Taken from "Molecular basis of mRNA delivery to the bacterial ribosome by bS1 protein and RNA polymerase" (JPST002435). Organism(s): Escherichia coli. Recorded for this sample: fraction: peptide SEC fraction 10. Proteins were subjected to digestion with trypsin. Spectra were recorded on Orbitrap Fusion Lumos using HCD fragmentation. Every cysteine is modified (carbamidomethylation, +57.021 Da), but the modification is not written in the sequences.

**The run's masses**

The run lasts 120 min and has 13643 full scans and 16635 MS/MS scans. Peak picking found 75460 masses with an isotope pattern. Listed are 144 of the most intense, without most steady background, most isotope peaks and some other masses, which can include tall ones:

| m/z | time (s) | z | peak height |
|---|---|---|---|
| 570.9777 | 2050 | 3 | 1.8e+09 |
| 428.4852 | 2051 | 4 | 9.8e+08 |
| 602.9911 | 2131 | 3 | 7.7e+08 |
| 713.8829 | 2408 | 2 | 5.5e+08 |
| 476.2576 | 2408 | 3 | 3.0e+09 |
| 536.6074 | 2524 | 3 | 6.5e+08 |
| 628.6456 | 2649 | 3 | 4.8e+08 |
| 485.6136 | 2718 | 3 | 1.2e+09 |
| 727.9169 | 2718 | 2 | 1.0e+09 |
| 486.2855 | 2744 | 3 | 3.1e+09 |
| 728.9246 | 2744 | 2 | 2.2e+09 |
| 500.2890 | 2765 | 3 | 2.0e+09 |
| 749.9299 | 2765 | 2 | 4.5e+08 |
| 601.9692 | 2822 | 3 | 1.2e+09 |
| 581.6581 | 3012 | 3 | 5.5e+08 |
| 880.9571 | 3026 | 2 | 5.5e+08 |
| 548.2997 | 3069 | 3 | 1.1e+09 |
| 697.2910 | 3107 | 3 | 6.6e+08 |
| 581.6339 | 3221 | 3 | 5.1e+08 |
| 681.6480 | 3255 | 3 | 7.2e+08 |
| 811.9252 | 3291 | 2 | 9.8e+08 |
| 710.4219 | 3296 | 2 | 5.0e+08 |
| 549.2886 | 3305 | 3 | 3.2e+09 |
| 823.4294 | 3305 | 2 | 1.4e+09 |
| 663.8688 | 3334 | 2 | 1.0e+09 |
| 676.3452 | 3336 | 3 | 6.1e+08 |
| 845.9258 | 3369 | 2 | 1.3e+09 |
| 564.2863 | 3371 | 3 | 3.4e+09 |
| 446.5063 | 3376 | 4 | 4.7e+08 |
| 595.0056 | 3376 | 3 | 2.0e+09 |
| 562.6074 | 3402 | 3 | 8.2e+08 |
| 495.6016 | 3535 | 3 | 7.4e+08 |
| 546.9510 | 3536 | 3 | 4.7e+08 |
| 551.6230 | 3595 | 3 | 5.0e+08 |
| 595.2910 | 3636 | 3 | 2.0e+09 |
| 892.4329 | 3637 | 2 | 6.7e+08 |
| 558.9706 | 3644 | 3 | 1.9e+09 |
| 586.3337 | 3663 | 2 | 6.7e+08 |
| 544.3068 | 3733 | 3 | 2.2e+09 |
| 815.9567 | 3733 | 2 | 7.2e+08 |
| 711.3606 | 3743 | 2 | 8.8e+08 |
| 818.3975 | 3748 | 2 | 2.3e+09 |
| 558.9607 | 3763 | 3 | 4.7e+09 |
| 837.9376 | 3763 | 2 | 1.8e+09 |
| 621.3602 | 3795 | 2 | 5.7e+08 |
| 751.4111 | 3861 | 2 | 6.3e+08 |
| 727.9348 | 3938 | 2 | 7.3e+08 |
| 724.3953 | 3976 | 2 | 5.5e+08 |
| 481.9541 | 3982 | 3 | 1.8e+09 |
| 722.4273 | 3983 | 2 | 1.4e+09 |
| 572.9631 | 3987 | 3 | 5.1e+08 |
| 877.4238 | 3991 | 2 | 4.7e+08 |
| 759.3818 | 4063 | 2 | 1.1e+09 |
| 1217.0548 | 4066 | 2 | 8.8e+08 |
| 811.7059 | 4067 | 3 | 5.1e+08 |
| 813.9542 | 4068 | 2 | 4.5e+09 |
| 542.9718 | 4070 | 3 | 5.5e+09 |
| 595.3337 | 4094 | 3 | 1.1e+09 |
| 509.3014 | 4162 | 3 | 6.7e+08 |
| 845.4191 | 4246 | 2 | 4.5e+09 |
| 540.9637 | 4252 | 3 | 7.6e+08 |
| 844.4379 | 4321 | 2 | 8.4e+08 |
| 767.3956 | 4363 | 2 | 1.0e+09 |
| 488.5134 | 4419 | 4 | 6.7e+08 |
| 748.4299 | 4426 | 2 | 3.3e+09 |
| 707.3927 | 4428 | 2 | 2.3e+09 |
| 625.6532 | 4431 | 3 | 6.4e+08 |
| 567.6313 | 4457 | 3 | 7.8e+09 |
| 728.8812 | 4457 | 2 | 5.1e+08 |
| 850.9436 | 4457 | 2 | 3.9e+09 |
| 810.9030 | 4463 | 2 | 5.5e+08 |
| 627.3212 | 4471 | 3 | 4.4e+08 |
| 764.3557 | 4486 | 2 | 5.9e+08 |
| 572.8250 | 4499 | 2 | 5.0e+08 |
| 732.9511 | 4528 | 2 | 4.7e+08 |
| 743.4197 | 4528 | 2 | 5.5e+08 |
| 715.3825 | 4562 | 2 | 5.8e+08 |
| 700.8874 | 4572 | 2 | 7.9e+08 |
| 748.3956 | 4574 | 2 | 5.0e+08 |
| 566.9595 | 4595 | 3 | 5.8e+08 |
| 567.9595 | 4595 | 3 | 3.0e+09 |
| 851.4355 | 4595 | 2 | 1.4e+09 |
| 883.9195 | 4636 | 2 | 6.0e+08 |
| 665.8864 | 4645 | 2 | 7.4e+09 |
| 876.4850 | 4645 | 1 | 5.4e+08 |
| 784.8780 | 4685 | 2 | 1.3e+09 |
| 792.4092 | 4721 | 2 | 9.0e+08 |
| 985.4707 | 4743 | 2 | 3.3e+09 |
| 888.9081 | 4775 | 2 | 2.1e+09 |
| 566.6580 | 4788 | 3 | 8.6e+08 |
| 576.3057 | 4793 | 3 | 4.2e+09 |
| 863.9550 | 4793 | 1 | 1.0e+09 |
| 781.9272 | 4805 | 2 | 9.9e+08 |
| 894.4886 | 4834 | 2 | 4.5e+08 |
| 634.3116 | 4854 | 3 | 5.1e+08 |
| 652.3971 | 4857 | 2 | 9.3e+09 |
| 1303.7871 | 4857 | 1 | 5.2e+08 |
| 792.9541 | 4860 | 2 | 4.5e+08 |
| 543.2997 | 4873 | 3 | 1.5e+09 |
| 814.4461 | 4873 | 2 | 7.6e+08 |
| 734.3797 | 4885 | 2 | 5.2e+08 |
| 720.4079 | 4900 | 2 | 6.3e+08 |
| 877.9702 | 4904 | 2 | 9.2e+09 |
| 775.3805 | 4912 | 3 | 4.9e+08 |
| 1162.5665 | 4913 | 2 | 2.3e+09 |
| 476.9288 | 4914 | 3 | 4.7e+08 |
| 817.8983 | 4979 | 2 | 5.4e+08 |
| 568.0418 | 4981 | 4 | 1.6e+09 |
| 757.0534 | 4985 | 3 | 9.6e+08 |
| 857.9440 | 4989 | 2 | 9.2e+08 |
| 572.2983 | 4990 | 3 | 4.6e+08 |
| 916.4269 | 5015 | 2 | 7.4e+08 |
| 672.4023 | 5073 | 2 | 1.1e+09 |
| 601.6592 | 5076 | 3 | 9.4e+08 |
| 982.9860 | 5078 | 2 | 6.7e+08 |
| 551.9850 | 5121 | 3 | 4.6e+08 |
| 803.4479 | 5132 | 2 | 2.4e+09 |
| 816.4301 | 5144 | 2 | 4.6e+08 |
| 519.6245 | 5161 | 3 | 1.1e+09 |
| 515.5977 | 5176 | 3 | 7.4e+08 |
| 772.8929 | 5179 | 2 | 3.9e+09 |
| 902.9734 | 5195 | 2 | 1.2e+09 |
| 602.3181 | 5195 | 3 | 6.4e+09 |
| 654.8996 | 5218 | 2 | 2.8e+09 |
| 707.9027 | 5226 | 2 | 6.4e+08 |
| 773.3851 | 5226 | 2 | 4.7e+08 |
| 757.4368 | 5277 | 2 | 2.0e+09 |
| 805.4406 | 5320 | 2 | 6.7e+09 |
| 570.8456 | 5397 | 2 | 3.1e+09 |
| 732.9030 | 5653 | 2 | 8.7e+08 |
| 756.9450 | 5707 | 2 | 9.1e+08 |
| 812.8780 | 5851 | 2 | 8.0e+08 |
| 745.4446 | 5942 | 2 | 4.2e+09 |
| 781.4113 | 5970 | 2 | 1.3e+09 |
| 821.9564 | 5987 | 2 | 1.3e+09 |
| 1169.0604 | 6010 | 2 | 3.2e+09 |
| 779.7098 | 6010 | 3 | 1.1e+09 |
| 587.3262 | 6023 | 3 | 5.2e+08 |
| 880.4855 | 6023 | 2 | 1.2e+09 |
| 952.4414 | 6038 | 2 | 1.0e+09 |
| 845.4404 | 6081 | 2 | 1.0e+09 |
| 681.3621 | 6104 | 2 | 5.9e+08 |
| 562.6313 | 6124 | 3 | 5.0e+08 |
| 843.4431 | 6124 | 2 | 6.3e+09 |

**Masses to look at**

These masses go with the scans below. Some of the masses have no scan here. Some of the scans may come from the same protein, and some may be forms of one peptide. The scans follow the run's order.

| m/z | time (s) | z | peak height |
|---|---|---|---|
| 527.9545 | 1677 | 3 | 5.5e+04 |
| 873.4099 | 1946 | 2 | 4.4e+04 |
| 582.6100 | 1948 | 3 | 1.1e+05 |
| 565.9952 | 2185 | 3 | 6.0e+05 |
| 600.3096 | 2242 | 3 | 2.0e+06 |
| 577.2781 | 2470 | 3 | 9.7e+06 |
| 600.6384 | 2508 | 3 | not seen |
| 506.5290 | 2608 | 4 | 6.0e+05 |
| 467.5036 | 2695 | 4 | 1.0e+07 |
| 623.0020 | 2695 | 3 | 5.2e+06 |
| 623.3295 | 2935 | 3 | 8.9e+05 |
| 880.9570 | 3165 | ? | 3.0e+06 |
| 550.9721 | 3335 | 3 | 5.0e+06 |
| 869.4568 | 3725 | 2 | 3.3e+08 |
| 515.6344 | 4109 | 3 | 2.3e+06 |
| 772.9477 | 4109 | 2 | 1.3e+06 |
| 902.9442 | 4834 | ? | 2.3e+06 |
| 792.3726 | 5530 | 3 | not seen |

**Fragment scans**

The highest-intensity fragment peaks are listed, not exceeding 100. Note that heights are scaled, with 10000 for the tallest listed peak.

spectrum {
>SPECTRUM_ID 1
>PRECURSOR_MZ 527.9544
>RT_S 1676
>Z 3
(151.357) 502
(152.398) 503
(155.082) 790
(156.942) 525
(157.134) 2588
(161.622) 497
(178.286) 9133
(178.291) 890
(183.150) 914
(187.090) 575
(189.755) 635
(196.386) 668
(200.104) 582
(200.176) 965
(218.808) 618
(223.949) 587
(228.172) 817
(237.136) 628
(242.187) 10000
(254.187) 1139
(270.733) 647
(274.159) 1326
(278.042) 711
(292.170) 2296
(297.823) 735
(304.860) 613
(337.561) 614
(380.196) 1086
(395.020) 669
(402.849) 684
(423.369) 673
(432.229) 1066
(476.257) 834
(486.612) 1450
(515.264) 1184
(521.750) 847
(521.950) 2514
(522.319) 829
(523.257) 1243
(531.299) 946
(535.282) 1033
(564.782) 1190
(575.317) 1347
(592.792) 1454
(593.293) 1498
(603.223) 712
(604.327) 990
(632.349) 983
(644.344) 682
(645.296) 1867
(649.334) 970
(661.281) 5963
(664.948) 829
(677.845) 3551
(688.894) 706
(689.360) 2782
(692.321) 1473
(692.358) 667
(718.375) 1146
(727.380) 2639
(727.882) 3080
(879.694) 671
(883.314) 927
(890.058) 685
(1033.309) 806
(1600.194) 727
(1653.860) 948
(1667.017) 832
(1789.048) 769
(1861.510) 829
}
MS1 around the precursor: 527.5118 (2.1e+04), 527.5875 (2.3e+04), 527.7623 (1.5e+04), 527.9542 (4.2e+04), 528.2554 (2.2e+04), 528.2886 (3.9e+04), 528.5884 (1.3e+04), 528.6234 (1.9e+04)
Top candidate: KVGIGPSSSHTVGPMK
ID confidence: 99%
Fragment ions: 432.229 y4, 531.299 y5, 632.349 y6, 592.792 y12(2+), 649.334 y13(2+), 677.845 y14(2+), 727.380 y15(2+), 228.172 b2, 604.327 b13(2+), 718.375 b15(2+), 644.344 b14-NH3(2+), 200.176 a2, 521.950 p-H2O(3+), 593.293 y12(2+) isotope, 727.882 y15(2+) isotope

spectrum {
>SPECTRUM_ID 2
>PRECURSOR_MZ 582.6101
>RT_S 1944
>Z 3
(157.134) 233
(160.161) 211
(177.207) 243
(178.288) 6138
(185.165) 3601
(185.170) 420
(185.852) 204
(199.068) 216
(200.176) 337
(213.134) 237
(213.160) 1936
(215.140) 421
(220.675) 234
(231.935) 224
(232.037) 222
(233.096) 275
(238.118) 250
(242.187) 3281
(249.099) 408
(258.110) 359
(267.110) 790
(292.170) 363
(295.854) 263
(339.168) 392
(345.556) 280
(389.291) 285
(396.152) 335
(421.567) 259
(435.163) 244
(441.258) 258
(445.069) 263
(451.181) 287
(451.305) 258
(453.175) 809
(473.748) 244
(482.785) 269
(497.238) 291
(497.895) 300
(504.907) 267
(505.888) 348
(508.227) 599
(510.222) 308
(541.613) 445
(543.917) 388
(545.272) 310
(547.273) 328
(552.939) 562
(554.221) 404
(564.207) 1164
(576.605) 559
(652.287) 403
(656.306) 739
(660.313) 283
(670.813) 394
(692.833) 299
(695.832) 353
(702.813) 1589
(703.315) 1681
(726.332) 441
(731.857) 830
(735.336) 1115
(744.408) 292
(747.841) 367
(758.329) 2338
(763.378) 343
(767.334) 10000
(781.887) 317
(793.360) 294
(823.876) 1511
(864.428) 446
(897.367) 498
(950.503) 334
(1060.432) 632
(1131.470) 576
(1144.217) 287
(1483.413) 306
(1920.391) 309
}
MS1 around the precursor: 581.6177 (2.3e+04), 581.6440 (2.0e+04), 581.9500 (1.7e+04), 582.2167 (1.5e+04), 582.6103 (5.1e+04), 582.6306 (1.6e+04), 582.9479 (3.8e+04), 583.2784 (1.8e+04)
Top candidate: VIETM[+15.9949]YETGKDMNAK
ID confidence: 99%
Fragment ions: 763.378 y7, 864.428 y8, 497.238 y9(2+), 652.287 y11(2+), 702.813 y12(2+), 767.334 y13(2+), 823.876 y14(2+), 213.160 b2, 670.813 y12-CH4SO(2+), 758.329 y13-H2O(2+), 735.336 b6-H2O, 185.165 a2, 576.605 p-H2O(3+), 451.181 YETG internal, 703.315 y12(2+) isotope

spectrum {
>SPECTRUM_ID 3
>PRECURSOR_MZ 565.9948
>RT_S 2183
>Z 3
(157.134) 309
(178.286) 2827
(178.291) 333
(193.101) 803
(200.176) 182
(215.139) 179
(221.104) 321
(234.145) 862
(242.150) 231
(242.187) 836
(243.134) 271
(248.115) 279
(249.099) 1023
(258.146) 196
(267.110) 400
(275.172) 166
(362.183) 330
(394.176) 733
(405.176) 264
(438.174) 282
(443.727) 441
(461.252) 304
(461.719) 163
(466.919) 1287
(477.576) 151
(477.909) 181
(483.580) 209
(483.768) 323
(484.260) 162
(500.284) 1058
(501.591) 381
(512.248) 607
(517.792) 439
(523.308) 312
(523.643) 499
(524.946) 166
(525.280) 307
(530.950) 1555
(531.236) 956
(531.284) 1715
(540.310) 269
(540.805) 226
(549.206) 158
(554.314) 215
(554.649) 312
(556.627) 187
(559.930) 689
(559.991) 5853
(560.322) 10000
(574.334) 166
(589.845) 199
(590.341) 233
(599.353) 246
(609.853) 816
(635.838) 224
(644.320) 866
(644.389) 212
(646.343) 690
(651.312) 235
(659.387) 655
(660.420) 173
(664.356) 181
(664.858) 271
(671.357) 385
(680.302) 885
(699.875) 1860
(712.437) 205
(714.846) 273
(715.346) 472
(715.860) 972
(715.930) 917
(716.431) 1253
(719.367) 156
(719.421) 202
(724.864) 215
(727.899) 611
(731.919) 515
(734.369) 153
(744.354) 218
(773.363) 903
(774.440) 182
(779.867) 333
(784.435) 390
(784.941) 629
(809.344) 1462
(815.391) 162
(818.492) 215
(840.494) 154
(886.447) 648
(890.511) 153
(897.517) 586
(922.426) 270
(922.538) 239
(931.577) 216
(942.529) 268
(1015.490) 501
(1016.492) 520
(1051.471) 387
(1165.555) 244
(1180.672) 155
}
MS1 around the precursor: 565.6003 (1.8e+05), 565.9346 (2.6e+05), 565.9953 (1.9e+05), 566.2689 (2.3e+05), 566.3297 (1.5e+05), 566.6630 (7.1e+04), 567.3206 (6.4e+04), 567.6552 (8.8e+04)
Top candidate: QHLVALHGQIVPQQK
ID confidence: 99%
Fragment ions: 275.172 y2, 500.284 y4, 599.353 y5, 712.437 y6, 840.494 y7, 897.517 y8, 517.792 y9(2+), 574.334 y10(2+), 609.853 y11(2+), 659.387 y12(2+), 715.930 y13(2+), 523.308 y14(3+), 258.146 y2-NH3, 248.115 b2-H2O, 249.099 b2-NH3, 362.183 b3-NH3, 461.252 b4-NH3, 644.389 b6-H2O, 483.768 b9-H2O(2+), 484.260 b9-NH3(2+), 540.310 b10-H2O(2+), 540.805 b10-NH3(2+), 589.845 b11-H2O(2+), 590.341 b11-NH3(2+), 559.991 p-H2O(3+), 560.322 p-NH3(3+), 523.643 y14(3+) isotope, 716.431 y13(2+) isotope

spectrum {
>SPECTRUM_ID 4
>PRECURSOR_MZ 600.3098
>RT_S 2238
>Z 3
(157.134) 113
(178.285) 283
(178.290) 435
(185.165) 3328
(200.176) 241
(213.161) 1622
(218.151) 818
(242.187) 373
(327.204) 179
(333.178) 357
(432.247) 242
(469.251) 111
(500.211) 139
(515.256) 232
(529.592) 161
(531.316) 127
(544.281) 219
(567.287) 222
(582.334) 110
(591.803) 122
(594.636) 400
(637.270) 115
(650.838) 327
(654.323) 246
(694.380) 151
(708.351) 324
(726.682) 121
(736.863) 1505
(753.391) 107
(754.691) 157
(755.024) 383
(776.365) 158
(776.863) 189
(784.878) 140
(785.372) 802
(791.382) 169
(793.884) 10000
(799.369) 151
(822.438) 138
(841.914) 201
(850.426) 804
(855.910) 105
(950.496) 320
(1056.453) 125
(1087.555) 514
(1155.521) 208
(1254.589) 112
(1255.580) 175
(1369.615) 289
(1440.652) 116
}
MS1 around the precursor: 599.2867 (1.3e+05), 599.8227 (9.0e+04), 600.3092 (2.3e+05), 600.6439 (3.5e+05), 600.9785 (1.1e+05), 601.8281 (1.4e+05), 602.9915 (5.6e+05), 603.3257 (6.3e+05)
Top candidate: VINGDNVHQQYVVDAK
ID confidence: 99%
Fragment ions: 218.151 y2, 333.178 y3, 432.247 y4, 531.316 y5, 694.380 y6, 822.438 y7, 950.496 y8, 1087.555 y9, 544.281 y9(2+), 650.838 y11(2+), 708.351 y12(2+), 736.863 y13(2+), 793.884 y14(2+), 529.592 y14(3+), 850.426 y15(2+), 567.287 y15(3+), 213.161 b2, 327.204 b3, 791.382 b14(2+), 784.878 y14-H2O(2+), 785.372 y14-NH3(2+), 841.914 y15-NH3(2+), 185.165 a2, 594.636 p-NH3(3+)

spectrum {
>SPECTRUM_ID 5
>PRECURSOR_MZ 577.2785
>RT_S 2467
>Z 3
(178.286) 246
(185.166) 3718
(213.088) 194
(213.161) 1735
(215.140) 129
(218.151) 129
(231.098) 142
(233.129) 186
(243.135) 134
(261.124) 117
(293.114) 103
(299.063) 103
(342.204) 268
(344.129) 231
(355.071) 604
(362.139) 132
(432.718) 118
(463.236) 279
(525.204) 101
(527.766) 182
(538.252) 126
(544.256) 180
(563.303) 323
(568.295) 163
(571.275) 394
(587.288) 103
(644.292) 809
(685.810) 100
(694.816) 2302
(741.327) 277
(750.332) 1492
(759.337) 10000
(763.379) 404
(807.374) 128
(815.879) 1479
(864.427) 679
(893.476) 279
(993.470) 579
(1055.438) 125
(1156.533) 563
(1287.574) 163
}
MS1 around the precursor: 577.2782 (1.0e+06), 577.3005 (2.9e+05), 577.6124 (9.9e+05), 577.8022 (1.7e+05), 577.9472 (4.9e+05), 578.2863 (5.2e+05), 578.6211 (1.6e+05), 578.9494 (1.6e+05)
Relative to scan 2, this peptide measures about 15.99 Da lighter. The peaks in common include that scan's b2, y7 and y8. Shifted by that mass, divided by the ion's charge: scan 2's y11(2+) to 644.292, y12(2+) to 694.816, y13(2+) to 759.337, y14(2+) to 815.879.
Top candidate: VIETMYETGKDMNAK
ID confidence: 99%
Fragment ions: 218.151 y2, 463.236 y4, 763.379 y7, 864.427 y8, 432.718 y8(2+), 993.470 y9, 1156.533 y10, 1287.574 y11, 644.292 y11(2+), 694.816 y12(2+), 759.337 y13(2+), 815.879 y14(2+), 544.256 y14(3+), 213.161 b2, 342.204 b3, 685.810 y12-H2O(2+), 750.332 y13-H2O(2+), 185.166 a2, 571.275 p-H2O(3+), 213.088 ET-H2O internal, 215.140 IE-CO internal, 231.098 ET internal, 243.135 IE internal, 293.114 YE internal, 344.129 ETM-H2O internal, 362.139 ETM internal, 525.204 ETMY internal

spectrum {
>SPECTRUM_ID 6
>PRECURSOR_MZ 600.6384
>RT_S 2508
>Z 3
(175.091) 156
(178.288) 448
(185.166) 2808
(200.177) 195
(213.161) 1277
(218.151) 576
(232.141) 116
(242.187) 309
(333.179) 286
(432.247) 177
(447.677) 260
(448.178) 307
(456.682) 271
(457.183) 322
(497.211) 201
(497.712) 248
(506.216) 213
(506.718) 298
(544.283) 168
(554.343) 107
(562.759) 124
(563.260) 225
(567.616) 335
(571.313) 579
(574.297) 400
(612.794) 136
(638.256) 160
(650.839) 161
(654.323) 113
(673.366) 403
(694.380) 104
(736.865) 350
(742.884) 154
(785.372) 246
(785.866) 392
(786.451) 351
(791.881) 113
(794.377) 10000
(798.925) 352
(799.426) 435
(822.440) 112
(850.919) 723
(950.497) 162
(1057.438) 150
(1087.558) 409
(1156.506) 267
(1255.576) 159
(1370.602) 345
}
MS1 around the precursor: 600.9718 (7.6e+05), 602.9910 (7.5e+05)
Relative to scan 4, the neutral mass is about 0.99 Da heavier. Shared peaks include that scan's y4, y6, y7, y8, y9, y9(2+), y11(2+) and y13(2+). Shifted by that mass, divided by the ion's charge: scan 4's b14(2+) to 791.881, y14(2+) to 794.377, y15(2+) to 850.919, y15(3+) to 567.616.
Top candidate: VIN[+0.9840]GDNVHQQYVVDAK
ID confidence: 99%
Fragment ions: 218.151 y2, 333.179 y3, 432.247 y4, 694.380 y6, 822.440 y7, 950.497 y8, 1087.558 y9, 544.283 y9(2+), 650.839 y11(2+), 736.865 y13(2+), 794.377 y14(2+), 850.919 y15(2+), 567.616 y15(3+), 213.161 b2, 791.881 b14(2+), 785.372 y14-H2O(2+), 785.866 y14-NH3(2+), 185.166 a2

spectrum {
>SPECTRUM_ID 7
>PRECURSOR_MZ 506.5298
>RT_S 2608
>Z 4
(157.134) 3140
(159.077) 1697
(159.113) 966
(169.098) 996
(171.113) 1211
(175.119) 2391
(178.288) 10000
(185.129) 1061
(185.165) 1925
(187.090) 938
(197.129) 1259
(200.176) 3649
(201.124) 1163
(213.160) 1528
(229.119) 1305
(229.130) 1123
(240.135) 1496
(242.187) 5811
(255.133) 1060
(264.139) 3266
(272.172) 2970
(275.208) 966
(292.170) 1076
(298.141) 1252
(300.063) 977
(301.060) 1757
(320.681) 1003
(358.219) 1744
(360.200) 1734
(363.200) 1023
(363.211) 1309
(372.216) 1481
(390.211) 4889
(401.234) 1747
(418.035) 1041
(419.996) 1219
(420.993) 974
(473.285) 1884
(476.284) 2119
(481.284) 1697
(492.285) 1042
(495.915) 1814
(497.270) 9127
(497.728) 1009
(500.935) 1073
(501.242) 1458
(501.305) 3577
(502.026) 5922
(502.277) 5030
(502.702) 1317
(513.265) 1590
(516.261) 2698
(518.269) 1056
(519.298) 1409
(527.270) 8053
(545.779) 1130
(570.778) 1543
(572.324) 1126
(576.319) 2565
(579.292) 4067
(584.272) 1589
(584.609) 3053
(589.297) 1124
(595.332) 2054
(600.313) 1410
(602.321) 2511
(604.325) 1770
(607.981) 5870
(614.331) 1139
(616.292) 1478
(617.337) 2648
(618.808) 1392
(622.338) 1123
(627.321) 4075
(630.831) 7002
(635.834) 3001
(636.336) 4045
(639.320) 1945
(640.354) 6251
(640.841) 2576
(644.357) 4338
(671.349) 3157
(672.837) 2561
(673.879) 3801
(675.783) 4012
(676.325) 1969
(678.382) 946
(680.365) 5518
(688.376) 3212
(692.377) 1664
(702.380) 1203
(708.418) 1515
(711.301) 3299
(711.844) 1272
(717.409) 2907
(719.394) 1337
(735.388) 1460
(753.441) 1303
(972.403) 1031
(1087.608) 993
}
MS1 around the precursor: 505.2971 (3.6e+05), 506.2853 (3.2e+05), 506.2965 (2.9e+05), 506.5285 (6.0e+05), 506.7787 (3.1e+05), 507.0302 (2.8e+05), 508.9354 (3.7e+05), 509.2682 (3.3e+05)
Top candidate: RLMDKVENGNIILHTNR
ID confidence: 99%
Fragment ions: 175.119 y1, 390.211 y3, 527.270 y4, 264.139 y4(2+), 640.354 y5, 320.681 y5(2+), 753.441 y6, 519.298 y9(2+), 576.319 y10(2+), 640.841 y11(2+), 401.234 b3, 201.124 b3(2+), 516.261 b4, 644.357 b5, 372.216 b6(2+), 579.292 b10(2+), 635.834 b11(2+), 692.377 b12(2+), 255.133 y4-H2O(2+), 622.338 y5-H2O, 363.211 b6-H2O(2+), 513.265 b9-H2O(2+), 570.778 b10-NH3(2+), 502.026 p-H2O(4+), 502.277 p-NH3(4+), 636.336 b11(2+) isotope

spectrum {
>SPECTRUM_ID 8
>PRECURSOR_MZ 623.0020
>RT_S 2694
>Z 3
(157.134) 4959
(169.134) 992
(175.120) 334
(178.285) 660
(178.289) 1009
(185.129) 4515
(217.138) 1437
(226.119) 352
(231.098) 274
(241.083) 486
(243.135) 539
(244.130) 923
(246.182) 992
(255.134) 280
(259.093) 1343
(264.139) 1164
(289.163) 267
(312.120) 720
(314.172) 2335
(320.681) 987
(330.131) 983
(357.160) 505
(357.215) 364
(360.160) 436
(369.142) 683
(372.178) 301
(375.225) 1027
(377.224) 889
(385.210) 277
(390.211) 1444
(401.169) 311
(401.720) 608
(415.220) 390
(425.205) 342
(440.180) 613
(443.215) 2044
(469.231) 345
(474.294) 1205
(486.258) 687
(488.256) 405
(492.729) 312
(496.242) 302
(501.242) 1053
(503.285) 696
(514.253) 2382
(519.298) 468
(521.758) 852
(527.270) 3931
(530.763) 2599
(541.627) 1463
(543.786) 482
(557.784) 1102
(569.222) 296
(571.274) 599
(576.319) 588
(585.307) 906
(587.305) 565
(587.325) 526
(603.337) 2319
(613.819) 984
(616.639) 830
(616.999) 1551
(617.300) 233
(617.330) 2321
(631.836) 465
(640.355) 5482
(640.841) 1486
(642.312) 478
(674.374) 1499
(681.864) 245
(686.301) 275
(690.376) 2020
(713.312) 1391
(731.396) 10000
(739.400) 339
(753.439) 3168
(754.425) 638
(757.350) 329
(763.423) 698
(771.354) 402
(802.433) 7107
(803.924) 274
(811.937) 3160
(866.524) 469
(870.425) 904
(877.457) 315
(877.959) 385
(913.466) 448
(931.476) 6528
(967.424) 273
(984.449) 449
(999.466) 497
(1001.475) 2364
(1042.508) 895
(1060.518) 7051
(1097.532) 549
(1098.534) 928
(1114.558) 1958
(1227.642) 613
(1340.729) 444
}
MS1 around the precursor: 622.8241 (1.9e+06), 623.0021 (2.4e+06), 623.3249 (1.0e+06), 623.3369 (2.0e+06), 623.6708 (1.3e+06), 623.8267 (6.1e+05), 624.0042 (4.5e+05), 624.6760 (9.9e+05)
Compared with scan 7, this peptide measures about 156.11 Da lighter. The peaks in common include scan 7's y4, y4(2+), y5, y5(2+), y6, y9(2+), y10(2+) and y11(2+). Moved by the same mass, divided by the ion's charge: that scan's b4 to 360.160 (b3 here), b5 to 488.256 (b4 here), b10(2+) to 501.242 (b9(2+) here), b11(2+) to 557.784 (b10(2+) here).
Top candidate: LMDKVENGNIILHTNR
ID confidence: 99%
Fragment ions: 175.120 y1, 289.163 y2, 390.211 y3, 527.270 y4, 264.139 y4(2+), 640.355 y5, 320.681 y5(2+), 753.439 y6, 377.224 y6(2+), 866.524 y7, 519.298 y9(2+), 576.319 y10(2+), 640.841 y11(2+), 690.376 y12(2+), 754.425 y13(2+), 503.285 y13(3+), 811.937 y14(2+), 541.627 y14(3+), 877.457 y15(2+), 585.307 y15(3+), 360.160 b3, 488.256 b4, 587.325 b5, 1001.475 b9, 501.242 b9(2+), 1114.558 b10, 557.784 b10(2+), 1227.642 b11, 1340.729 b12, 739.400 b13(2+), 255.134 y4-H2O(2+), 631.836 y11-H2O(2+), 681.864 y12-NH3(2+), 984.449 b9-NH3, 492.729 b9-NH3(2+), 1097.532 b10-NH3, 217.138 a2, 616.999 p-H2O(3+), 617.330 p-NH3(3+), 357.215 KVE internal, 877.959 y15(2+) isotope

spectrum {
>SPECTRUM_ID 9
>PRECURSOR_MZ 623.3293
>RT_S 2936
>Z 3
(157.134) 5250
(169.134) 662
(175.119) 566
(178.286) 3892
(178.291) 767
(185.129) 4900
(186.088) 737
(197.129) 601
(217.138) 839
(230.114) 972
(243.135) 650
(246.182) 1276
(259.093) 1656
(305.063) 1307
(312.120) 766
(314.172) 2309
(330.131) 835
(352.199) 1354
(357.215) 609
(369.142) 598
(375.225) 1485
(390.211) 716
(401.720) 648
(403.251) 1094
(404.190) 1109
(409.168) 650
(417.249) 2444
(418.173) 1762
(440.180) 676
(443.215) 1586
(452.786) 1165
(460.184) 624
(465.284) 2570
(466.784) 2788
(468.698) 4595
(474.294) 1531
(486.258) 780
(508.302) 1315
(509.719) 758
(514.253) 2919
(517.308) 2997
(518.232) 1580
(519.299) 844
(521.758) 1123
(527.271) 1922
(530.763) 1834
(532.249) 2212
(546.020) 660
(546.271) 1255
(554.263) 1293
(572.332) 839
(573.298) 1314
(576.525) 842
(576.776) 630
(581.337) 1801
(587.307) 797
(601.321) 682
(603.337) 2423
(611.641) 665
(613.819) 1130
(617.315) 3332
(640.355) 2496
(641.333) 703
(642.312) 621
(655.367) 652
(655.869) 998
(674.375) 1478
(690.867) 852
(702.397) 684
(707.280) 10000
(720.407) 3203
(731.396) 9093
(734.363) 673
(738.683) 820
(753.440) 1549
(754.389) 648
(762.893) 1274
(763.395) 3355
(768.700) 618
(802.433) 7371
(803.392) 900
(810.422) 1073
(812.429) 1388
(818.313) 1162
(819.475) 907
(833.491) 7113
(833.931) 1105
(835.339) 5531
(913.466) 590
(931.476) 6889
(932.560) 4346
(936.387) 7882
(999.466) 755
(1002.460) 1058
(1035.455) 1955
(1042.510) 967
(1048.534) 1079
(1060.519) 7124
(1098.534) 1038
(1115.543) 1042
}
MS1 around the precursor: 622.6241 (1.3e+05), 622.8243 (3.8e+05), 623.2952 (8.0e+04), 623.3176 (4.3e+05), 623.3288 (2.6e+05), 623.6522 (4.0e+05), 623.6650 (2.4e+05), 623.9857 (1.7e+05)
Relative to scan 8, the neutral mass is about 0.98 Da heavier. The peaks in common include scan 8's y1, y3, y4, y5, y6 and y9(2+). Shifted by that mass, divided by the ion's charge: scan 8's b9 to 1002.460, b10 to 1115.543, y11(2+) to 641.333, y12(2+) to 690.867, y14(2+) to 812.429.
Top candidate: LMDKVEN[+0.9840]GNIILHTNR
ID confidence: 85%
Fragment ions: 175.119 y1, 390.211 y3, 527.271 y4, 640.355 y5, 753.440 y6, 519.299 y9(2+), 641.333 y11(2+), 690.867 y12(2+), 812.429 y14(2+), 1002.460 b9, 1115.543 b10, 217.138 a2

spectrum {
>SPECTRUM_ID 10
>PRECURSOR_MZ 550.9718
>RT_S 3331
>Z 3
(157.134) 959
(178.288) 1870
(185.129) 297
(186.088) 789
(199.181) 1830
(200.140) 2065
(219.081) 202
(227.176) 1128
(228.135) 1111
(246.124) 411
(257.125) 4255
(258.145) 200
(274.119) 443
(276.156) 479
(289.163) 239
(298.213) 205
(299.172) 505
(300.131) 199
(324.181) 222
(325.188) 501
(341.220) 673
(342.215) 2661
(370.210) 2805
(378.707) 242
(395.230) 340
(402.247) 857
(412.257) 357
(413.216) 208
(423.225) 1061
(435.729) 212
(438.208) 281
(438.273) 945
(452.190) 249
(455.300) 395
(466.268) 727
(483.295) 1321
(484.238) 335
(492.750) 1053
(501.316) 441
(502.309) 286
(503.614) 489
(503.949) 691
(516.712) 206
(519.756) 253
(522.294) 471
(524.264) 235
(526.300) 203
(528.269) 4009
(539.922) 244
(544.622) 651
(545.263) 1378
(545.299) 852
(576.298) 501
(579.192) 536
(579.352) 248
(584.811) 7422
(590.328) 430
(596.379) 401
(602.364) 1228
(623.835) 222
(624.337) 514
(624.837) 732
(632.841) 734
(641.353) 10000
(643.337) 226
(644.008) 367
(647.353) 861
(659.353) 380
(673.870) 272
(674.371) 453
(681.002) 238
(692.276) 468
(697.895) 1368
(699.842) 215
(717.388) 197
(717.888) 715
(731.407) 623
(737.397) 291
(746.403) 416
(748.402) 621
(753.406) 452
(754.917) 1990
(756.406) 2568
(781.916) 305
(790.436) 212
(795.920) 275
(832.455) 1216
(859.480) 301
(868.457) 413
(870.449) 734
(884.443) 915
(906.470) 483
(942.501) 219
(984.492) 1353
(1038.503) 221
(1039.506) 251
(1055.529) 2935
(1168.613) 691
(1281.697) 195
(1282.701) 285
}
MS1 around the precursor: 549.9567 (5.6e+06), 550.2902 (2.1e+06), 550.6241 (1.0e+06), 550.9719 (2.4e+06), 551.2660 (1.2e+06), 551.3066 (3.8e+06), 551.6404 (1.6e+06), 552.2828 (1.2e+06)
Top candidate: AANILIANNPHVFEK
ID confidence: 99%
Fragment ions: 276.156 y2, 423.225 y3, 522.294 y4, 659.353 y5, 756.406 y6, 378.707 y6(2+), 870.449 y7, 435.729 y7(2+), 984.492 y8, 492.750 y8(2+), 1055.529 y9, 528.269 y9(2+), 1168.613 y10, 584.811 y10(2+), 1281.697 y11, 641.353 y11(2+), 697.895 y12(2+), 754.917 y13(2+), 503.614 y13(3+), 790.436 y14(2+), 257.125 b3, 370.210 b4, 483.295 b5, 596.379 b6, 258.145 y2-H2O, 484.238 y8-NH3(2+), 1038.503 y9-NH3, 519.756 y9-NH3(2+), 576.298 y10-NH3(2+), 632.841 y11-NH3(2+), 746.403 y13-NH3(2+), 781.916 y14-NH3(2+), 466.268 b5-NH3, 579.352 b6-NH3, 342.215 a4, 455.300 a5, 545.299 p-NH3(3+), 157.134 IA-CO internal, 185.129 IA internal, 186.088 AN internal, 199.181 IL-CO internal, 200.140 NI-CO internal, 227.176 IL internal, 228.135 NI internal, 298.213 LIA internal, 299.172 ANI internal, 300.131 ANN internal, 341.220 NIL internal, 412.257 ANIL internal, 413.216 IANN internal, 503.949 y13(3+) isotope, 1039.506 y9-NH3 isotope, 1282.701 y11 isotope

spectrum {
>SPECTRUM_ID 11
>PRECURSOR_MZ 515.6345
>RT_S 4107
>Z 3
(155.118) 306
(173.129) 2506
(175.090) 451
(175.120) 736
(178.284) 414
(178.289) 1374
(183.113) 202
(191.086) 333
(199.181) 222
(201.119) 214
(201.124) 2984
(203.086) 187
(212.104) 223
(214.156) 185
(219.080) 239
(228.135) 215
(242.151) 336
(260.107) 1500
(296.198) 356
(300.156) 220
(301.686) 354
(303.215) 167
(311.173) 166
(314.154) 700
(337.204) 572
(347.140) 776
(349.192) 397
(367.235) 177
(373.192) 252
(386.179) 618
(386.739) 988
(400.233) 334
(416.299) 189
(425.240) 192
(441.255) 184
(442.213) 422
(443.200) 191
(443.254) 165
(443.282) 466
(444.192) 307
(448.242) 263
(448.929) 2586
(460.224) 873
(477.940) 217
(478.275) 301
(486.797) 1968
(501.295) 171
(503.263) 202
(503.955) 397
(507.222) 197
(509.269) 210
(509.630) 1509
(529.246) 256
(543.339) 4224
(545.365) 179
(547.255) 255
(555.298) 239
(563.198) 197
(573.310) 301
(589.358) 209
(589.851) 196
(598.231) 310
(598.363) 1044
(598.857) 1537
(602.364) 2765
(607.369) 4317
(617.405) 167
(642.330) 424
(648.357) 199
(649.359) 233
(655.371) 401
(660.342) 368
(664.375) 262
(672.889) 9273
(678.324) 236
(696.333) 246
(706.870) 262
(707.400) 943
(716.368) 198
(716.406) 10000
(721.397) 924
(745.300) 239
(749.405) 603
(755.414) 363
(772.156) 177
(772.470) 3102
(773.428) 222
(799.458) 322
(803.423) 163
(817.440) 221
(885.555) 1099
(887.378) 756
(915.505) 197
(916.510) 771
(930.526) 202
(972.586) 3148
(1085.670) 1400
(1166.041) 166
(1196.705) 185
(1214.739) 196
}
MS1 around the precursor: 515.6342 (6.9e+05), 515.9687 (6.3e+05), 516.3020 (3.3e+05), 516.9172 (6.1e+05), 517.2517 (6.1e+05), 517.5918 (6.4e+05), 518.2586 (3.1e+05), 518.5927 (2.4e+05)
Top candidate: LSMQLSIVAGELKR
ID confidence: 99%
Fragment ions: 175.120 y1, 303.215 y2, 416.299 y3, 602.364 y5, 301.686 y5(2+), 337.204 y6(2+), 772.470 y7, 386.739 y7(2+), 885.555 y8, 443.282 y8(2+), 972.586 y9, 486.797 y9(2+), 1085.670 y10, 543.339 y10(2+), 607.369 y11(2+), 672.889 y12(2+), 448.929 y12(3+), 716.406 y13(2+), 477.940 y13(3+), 201.124 b2, 460.224 b4, 573.310 b5, 660.342 b6, 773.428 b7, 1196.705 y11-NH3, 598.363 y11-H2O(2+), 598.857 y11-NH3(2+), 664.375 y12-NH3(2+), 707.400 y13-H2O(2+), 183.113 b2-H2O, 314.154 b3-H2O, 442.213 b4-H2O, 443.200 b4-NH3, 555.298 b5-H2O, 642.330 b6-H2O, 755.414 b7-H2O, 173.129 a2, 509.630 p-H2O(3+), 191.086 SM-CO internal, 214.156 QL-CO internal, 219.080 SM internal, 228.135 VAG internal, 242.151 QL internal, 260.107 MQ internal, 300.156 GEL internal, 347.140 SMQ internal, 373.192 MQL internal, 478.275 y13(3+) isotope

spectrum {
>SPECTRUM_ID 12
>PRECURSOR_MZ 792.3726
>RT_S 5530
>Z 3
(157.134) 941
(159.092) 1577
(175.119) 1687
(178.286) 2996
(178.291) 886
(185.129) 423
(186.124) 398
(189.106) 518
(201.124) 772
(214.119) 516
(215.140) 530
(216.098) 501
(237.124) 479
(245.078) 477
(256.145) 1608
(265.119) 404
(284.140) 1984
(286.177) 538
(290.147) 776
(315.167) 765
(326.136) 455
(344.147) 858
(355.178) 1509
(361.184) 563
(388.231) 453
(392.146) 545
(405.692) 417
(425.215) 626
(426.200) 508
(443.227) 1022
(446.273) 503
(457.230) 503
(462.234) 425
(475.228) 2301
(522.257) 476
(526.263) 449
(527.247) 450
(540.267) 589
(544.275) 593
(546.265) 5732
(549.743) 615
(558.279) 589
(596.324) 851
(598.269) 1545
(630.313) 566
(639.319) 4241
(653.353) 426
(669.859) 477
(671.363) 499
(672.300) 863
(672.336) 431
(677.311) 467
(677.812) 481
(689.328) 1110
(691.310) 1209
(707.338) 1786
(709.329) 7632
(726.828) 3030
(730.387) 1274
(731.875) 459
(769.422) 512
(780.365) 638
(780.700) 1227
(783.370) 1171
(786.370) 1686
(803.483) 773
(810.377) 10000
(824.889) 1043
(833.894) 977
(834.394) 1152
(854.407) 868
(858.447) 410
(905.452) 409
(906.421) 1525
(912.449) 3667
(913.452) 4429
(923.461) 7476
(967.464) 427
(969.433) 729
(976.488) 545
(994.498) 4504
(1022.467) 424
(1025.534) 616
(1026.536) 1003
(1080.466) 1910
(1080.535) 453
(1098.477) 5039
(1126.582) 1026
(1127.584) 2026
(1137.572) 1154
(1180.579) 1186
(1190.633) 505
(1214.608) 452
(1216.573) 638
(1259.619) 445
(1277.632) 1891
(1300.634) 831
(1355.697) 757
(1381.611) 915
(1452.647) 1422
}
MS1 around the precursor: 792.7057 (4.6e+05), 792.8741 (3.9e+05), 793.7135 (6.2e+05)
Top candidate: QSVQTYFDEPWALTYANADR
ID confidence: 99%
Fragment ions: 175.119 y1, 290.147 y2, 361.184 y3, 475.228 y4, 546.265 y5, 709.329 y6, 810.377 y7, 405.692 y7(2+), 923.461 y8, 462.234 y8(2+), 994.498 y9, 1180.579 y10, 1277.632 y11, 639.319 y11(2+), 216.098 b2, 315.167 b3, 443.227 b4, 544.275 b5, 707.338 b6, 854.407 b7, 969.433 b8, 1098.477 b9, 1381.611 b11, 1452.647 b12, 905.452 y8-H2O, 976.488 y9-H2O, 1259.619 y11-H2O, 630.313 y11-H2O(2+), 1022.467 y17-NH3(2+), 425.215 b4-H2O, 426.200 b4-NH3, 526.263 b5-H2O, 527.247 b5-NH3, 689.328 b6-H2O, 1080.466 b9-H2O, 786.370 p-H2O(3+), 157.134 AL-CO internal, 185.129 AL internal, 215.140 LT internal, 237.124 TY-CO internal, 245.078 DE internal, 256.145 PW-CO internal, 265.119 TY internal, 284.140 PW internal, 286.177 ALT internal, 355.178 PWA internal, 392.146 FDE internal, 159.092 imm W

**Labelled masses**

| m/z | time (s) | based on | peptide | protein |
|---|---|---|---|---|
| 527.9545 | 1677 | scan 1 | KVGIGPSSSHTVGPMK | sdaA |
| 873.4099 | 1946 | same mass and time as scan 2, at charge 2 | VIETM[+15.9949]YETGKDMNAK | sdaA (or a close relative) |
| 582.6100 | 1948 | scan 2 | VIETM[+15.9949]YETGKDMNAK | sdaA (or a close relative) |
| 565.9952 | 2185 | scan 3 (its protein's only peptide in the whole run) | QHLVALHGQIVPQQK | sbcC (rests on one peptide) |
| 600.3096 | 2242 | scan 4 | VINGDNVHQQYVVDAK | wecC |
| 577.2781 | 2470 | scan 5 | VIETMYETGKDMNAK | sdaA (or a close relative) |
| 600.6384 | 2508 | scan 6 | VIN[+0.9840]GDNVHQQYVVDAK | wecC |
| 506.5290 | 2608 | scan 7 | RLMDKVENGNIILHTNR | trxB |
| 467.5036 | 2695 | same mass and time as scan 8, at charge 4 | LMDKVENGNIILHTNR | trxB |
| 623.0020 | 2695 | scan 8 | LMDKVENGNIILHTNR | trxB |
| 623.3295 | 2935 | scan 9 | LMDKVEN[+0.9840]GNIILHTNR | trxB |
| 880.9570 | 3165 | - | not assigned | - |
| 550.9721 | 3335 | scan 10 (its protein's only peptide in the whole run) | AANILIANNPHVFEK | rep (rests on one peptide) |
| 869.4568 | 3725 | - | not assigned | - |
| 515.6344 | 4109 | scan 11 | LSMQLSIVAGELKR | mukF |
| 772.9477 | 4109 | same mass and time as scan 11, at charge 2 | LSMQLSIVAGELKR | mukF |
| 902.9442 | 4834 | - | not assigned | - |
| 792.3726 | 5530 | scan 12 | QSVQTYFDEPWALTYANADR | mukF |

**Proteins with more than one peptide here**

- Scans 1, 2 and 5: 2 peptides of L-serine dehydratase 1 (sdaA, P16095). These scans cover residues 9-24 and 424-438 of its 454 residues. 1 of the peptides could also come from a close relative.
- Scans 7, 8 and 9: 2 peptides of Thioredoxin reductase (trxB, P0A9P5). These scans cover residues 190-206 of its 321 residues.
- Scans 11 and 12: 2 peptides of Chromosome partition protein MukF (mukF, P60293). These scans cover residues 125-138 and 303-322 of its 440 residues.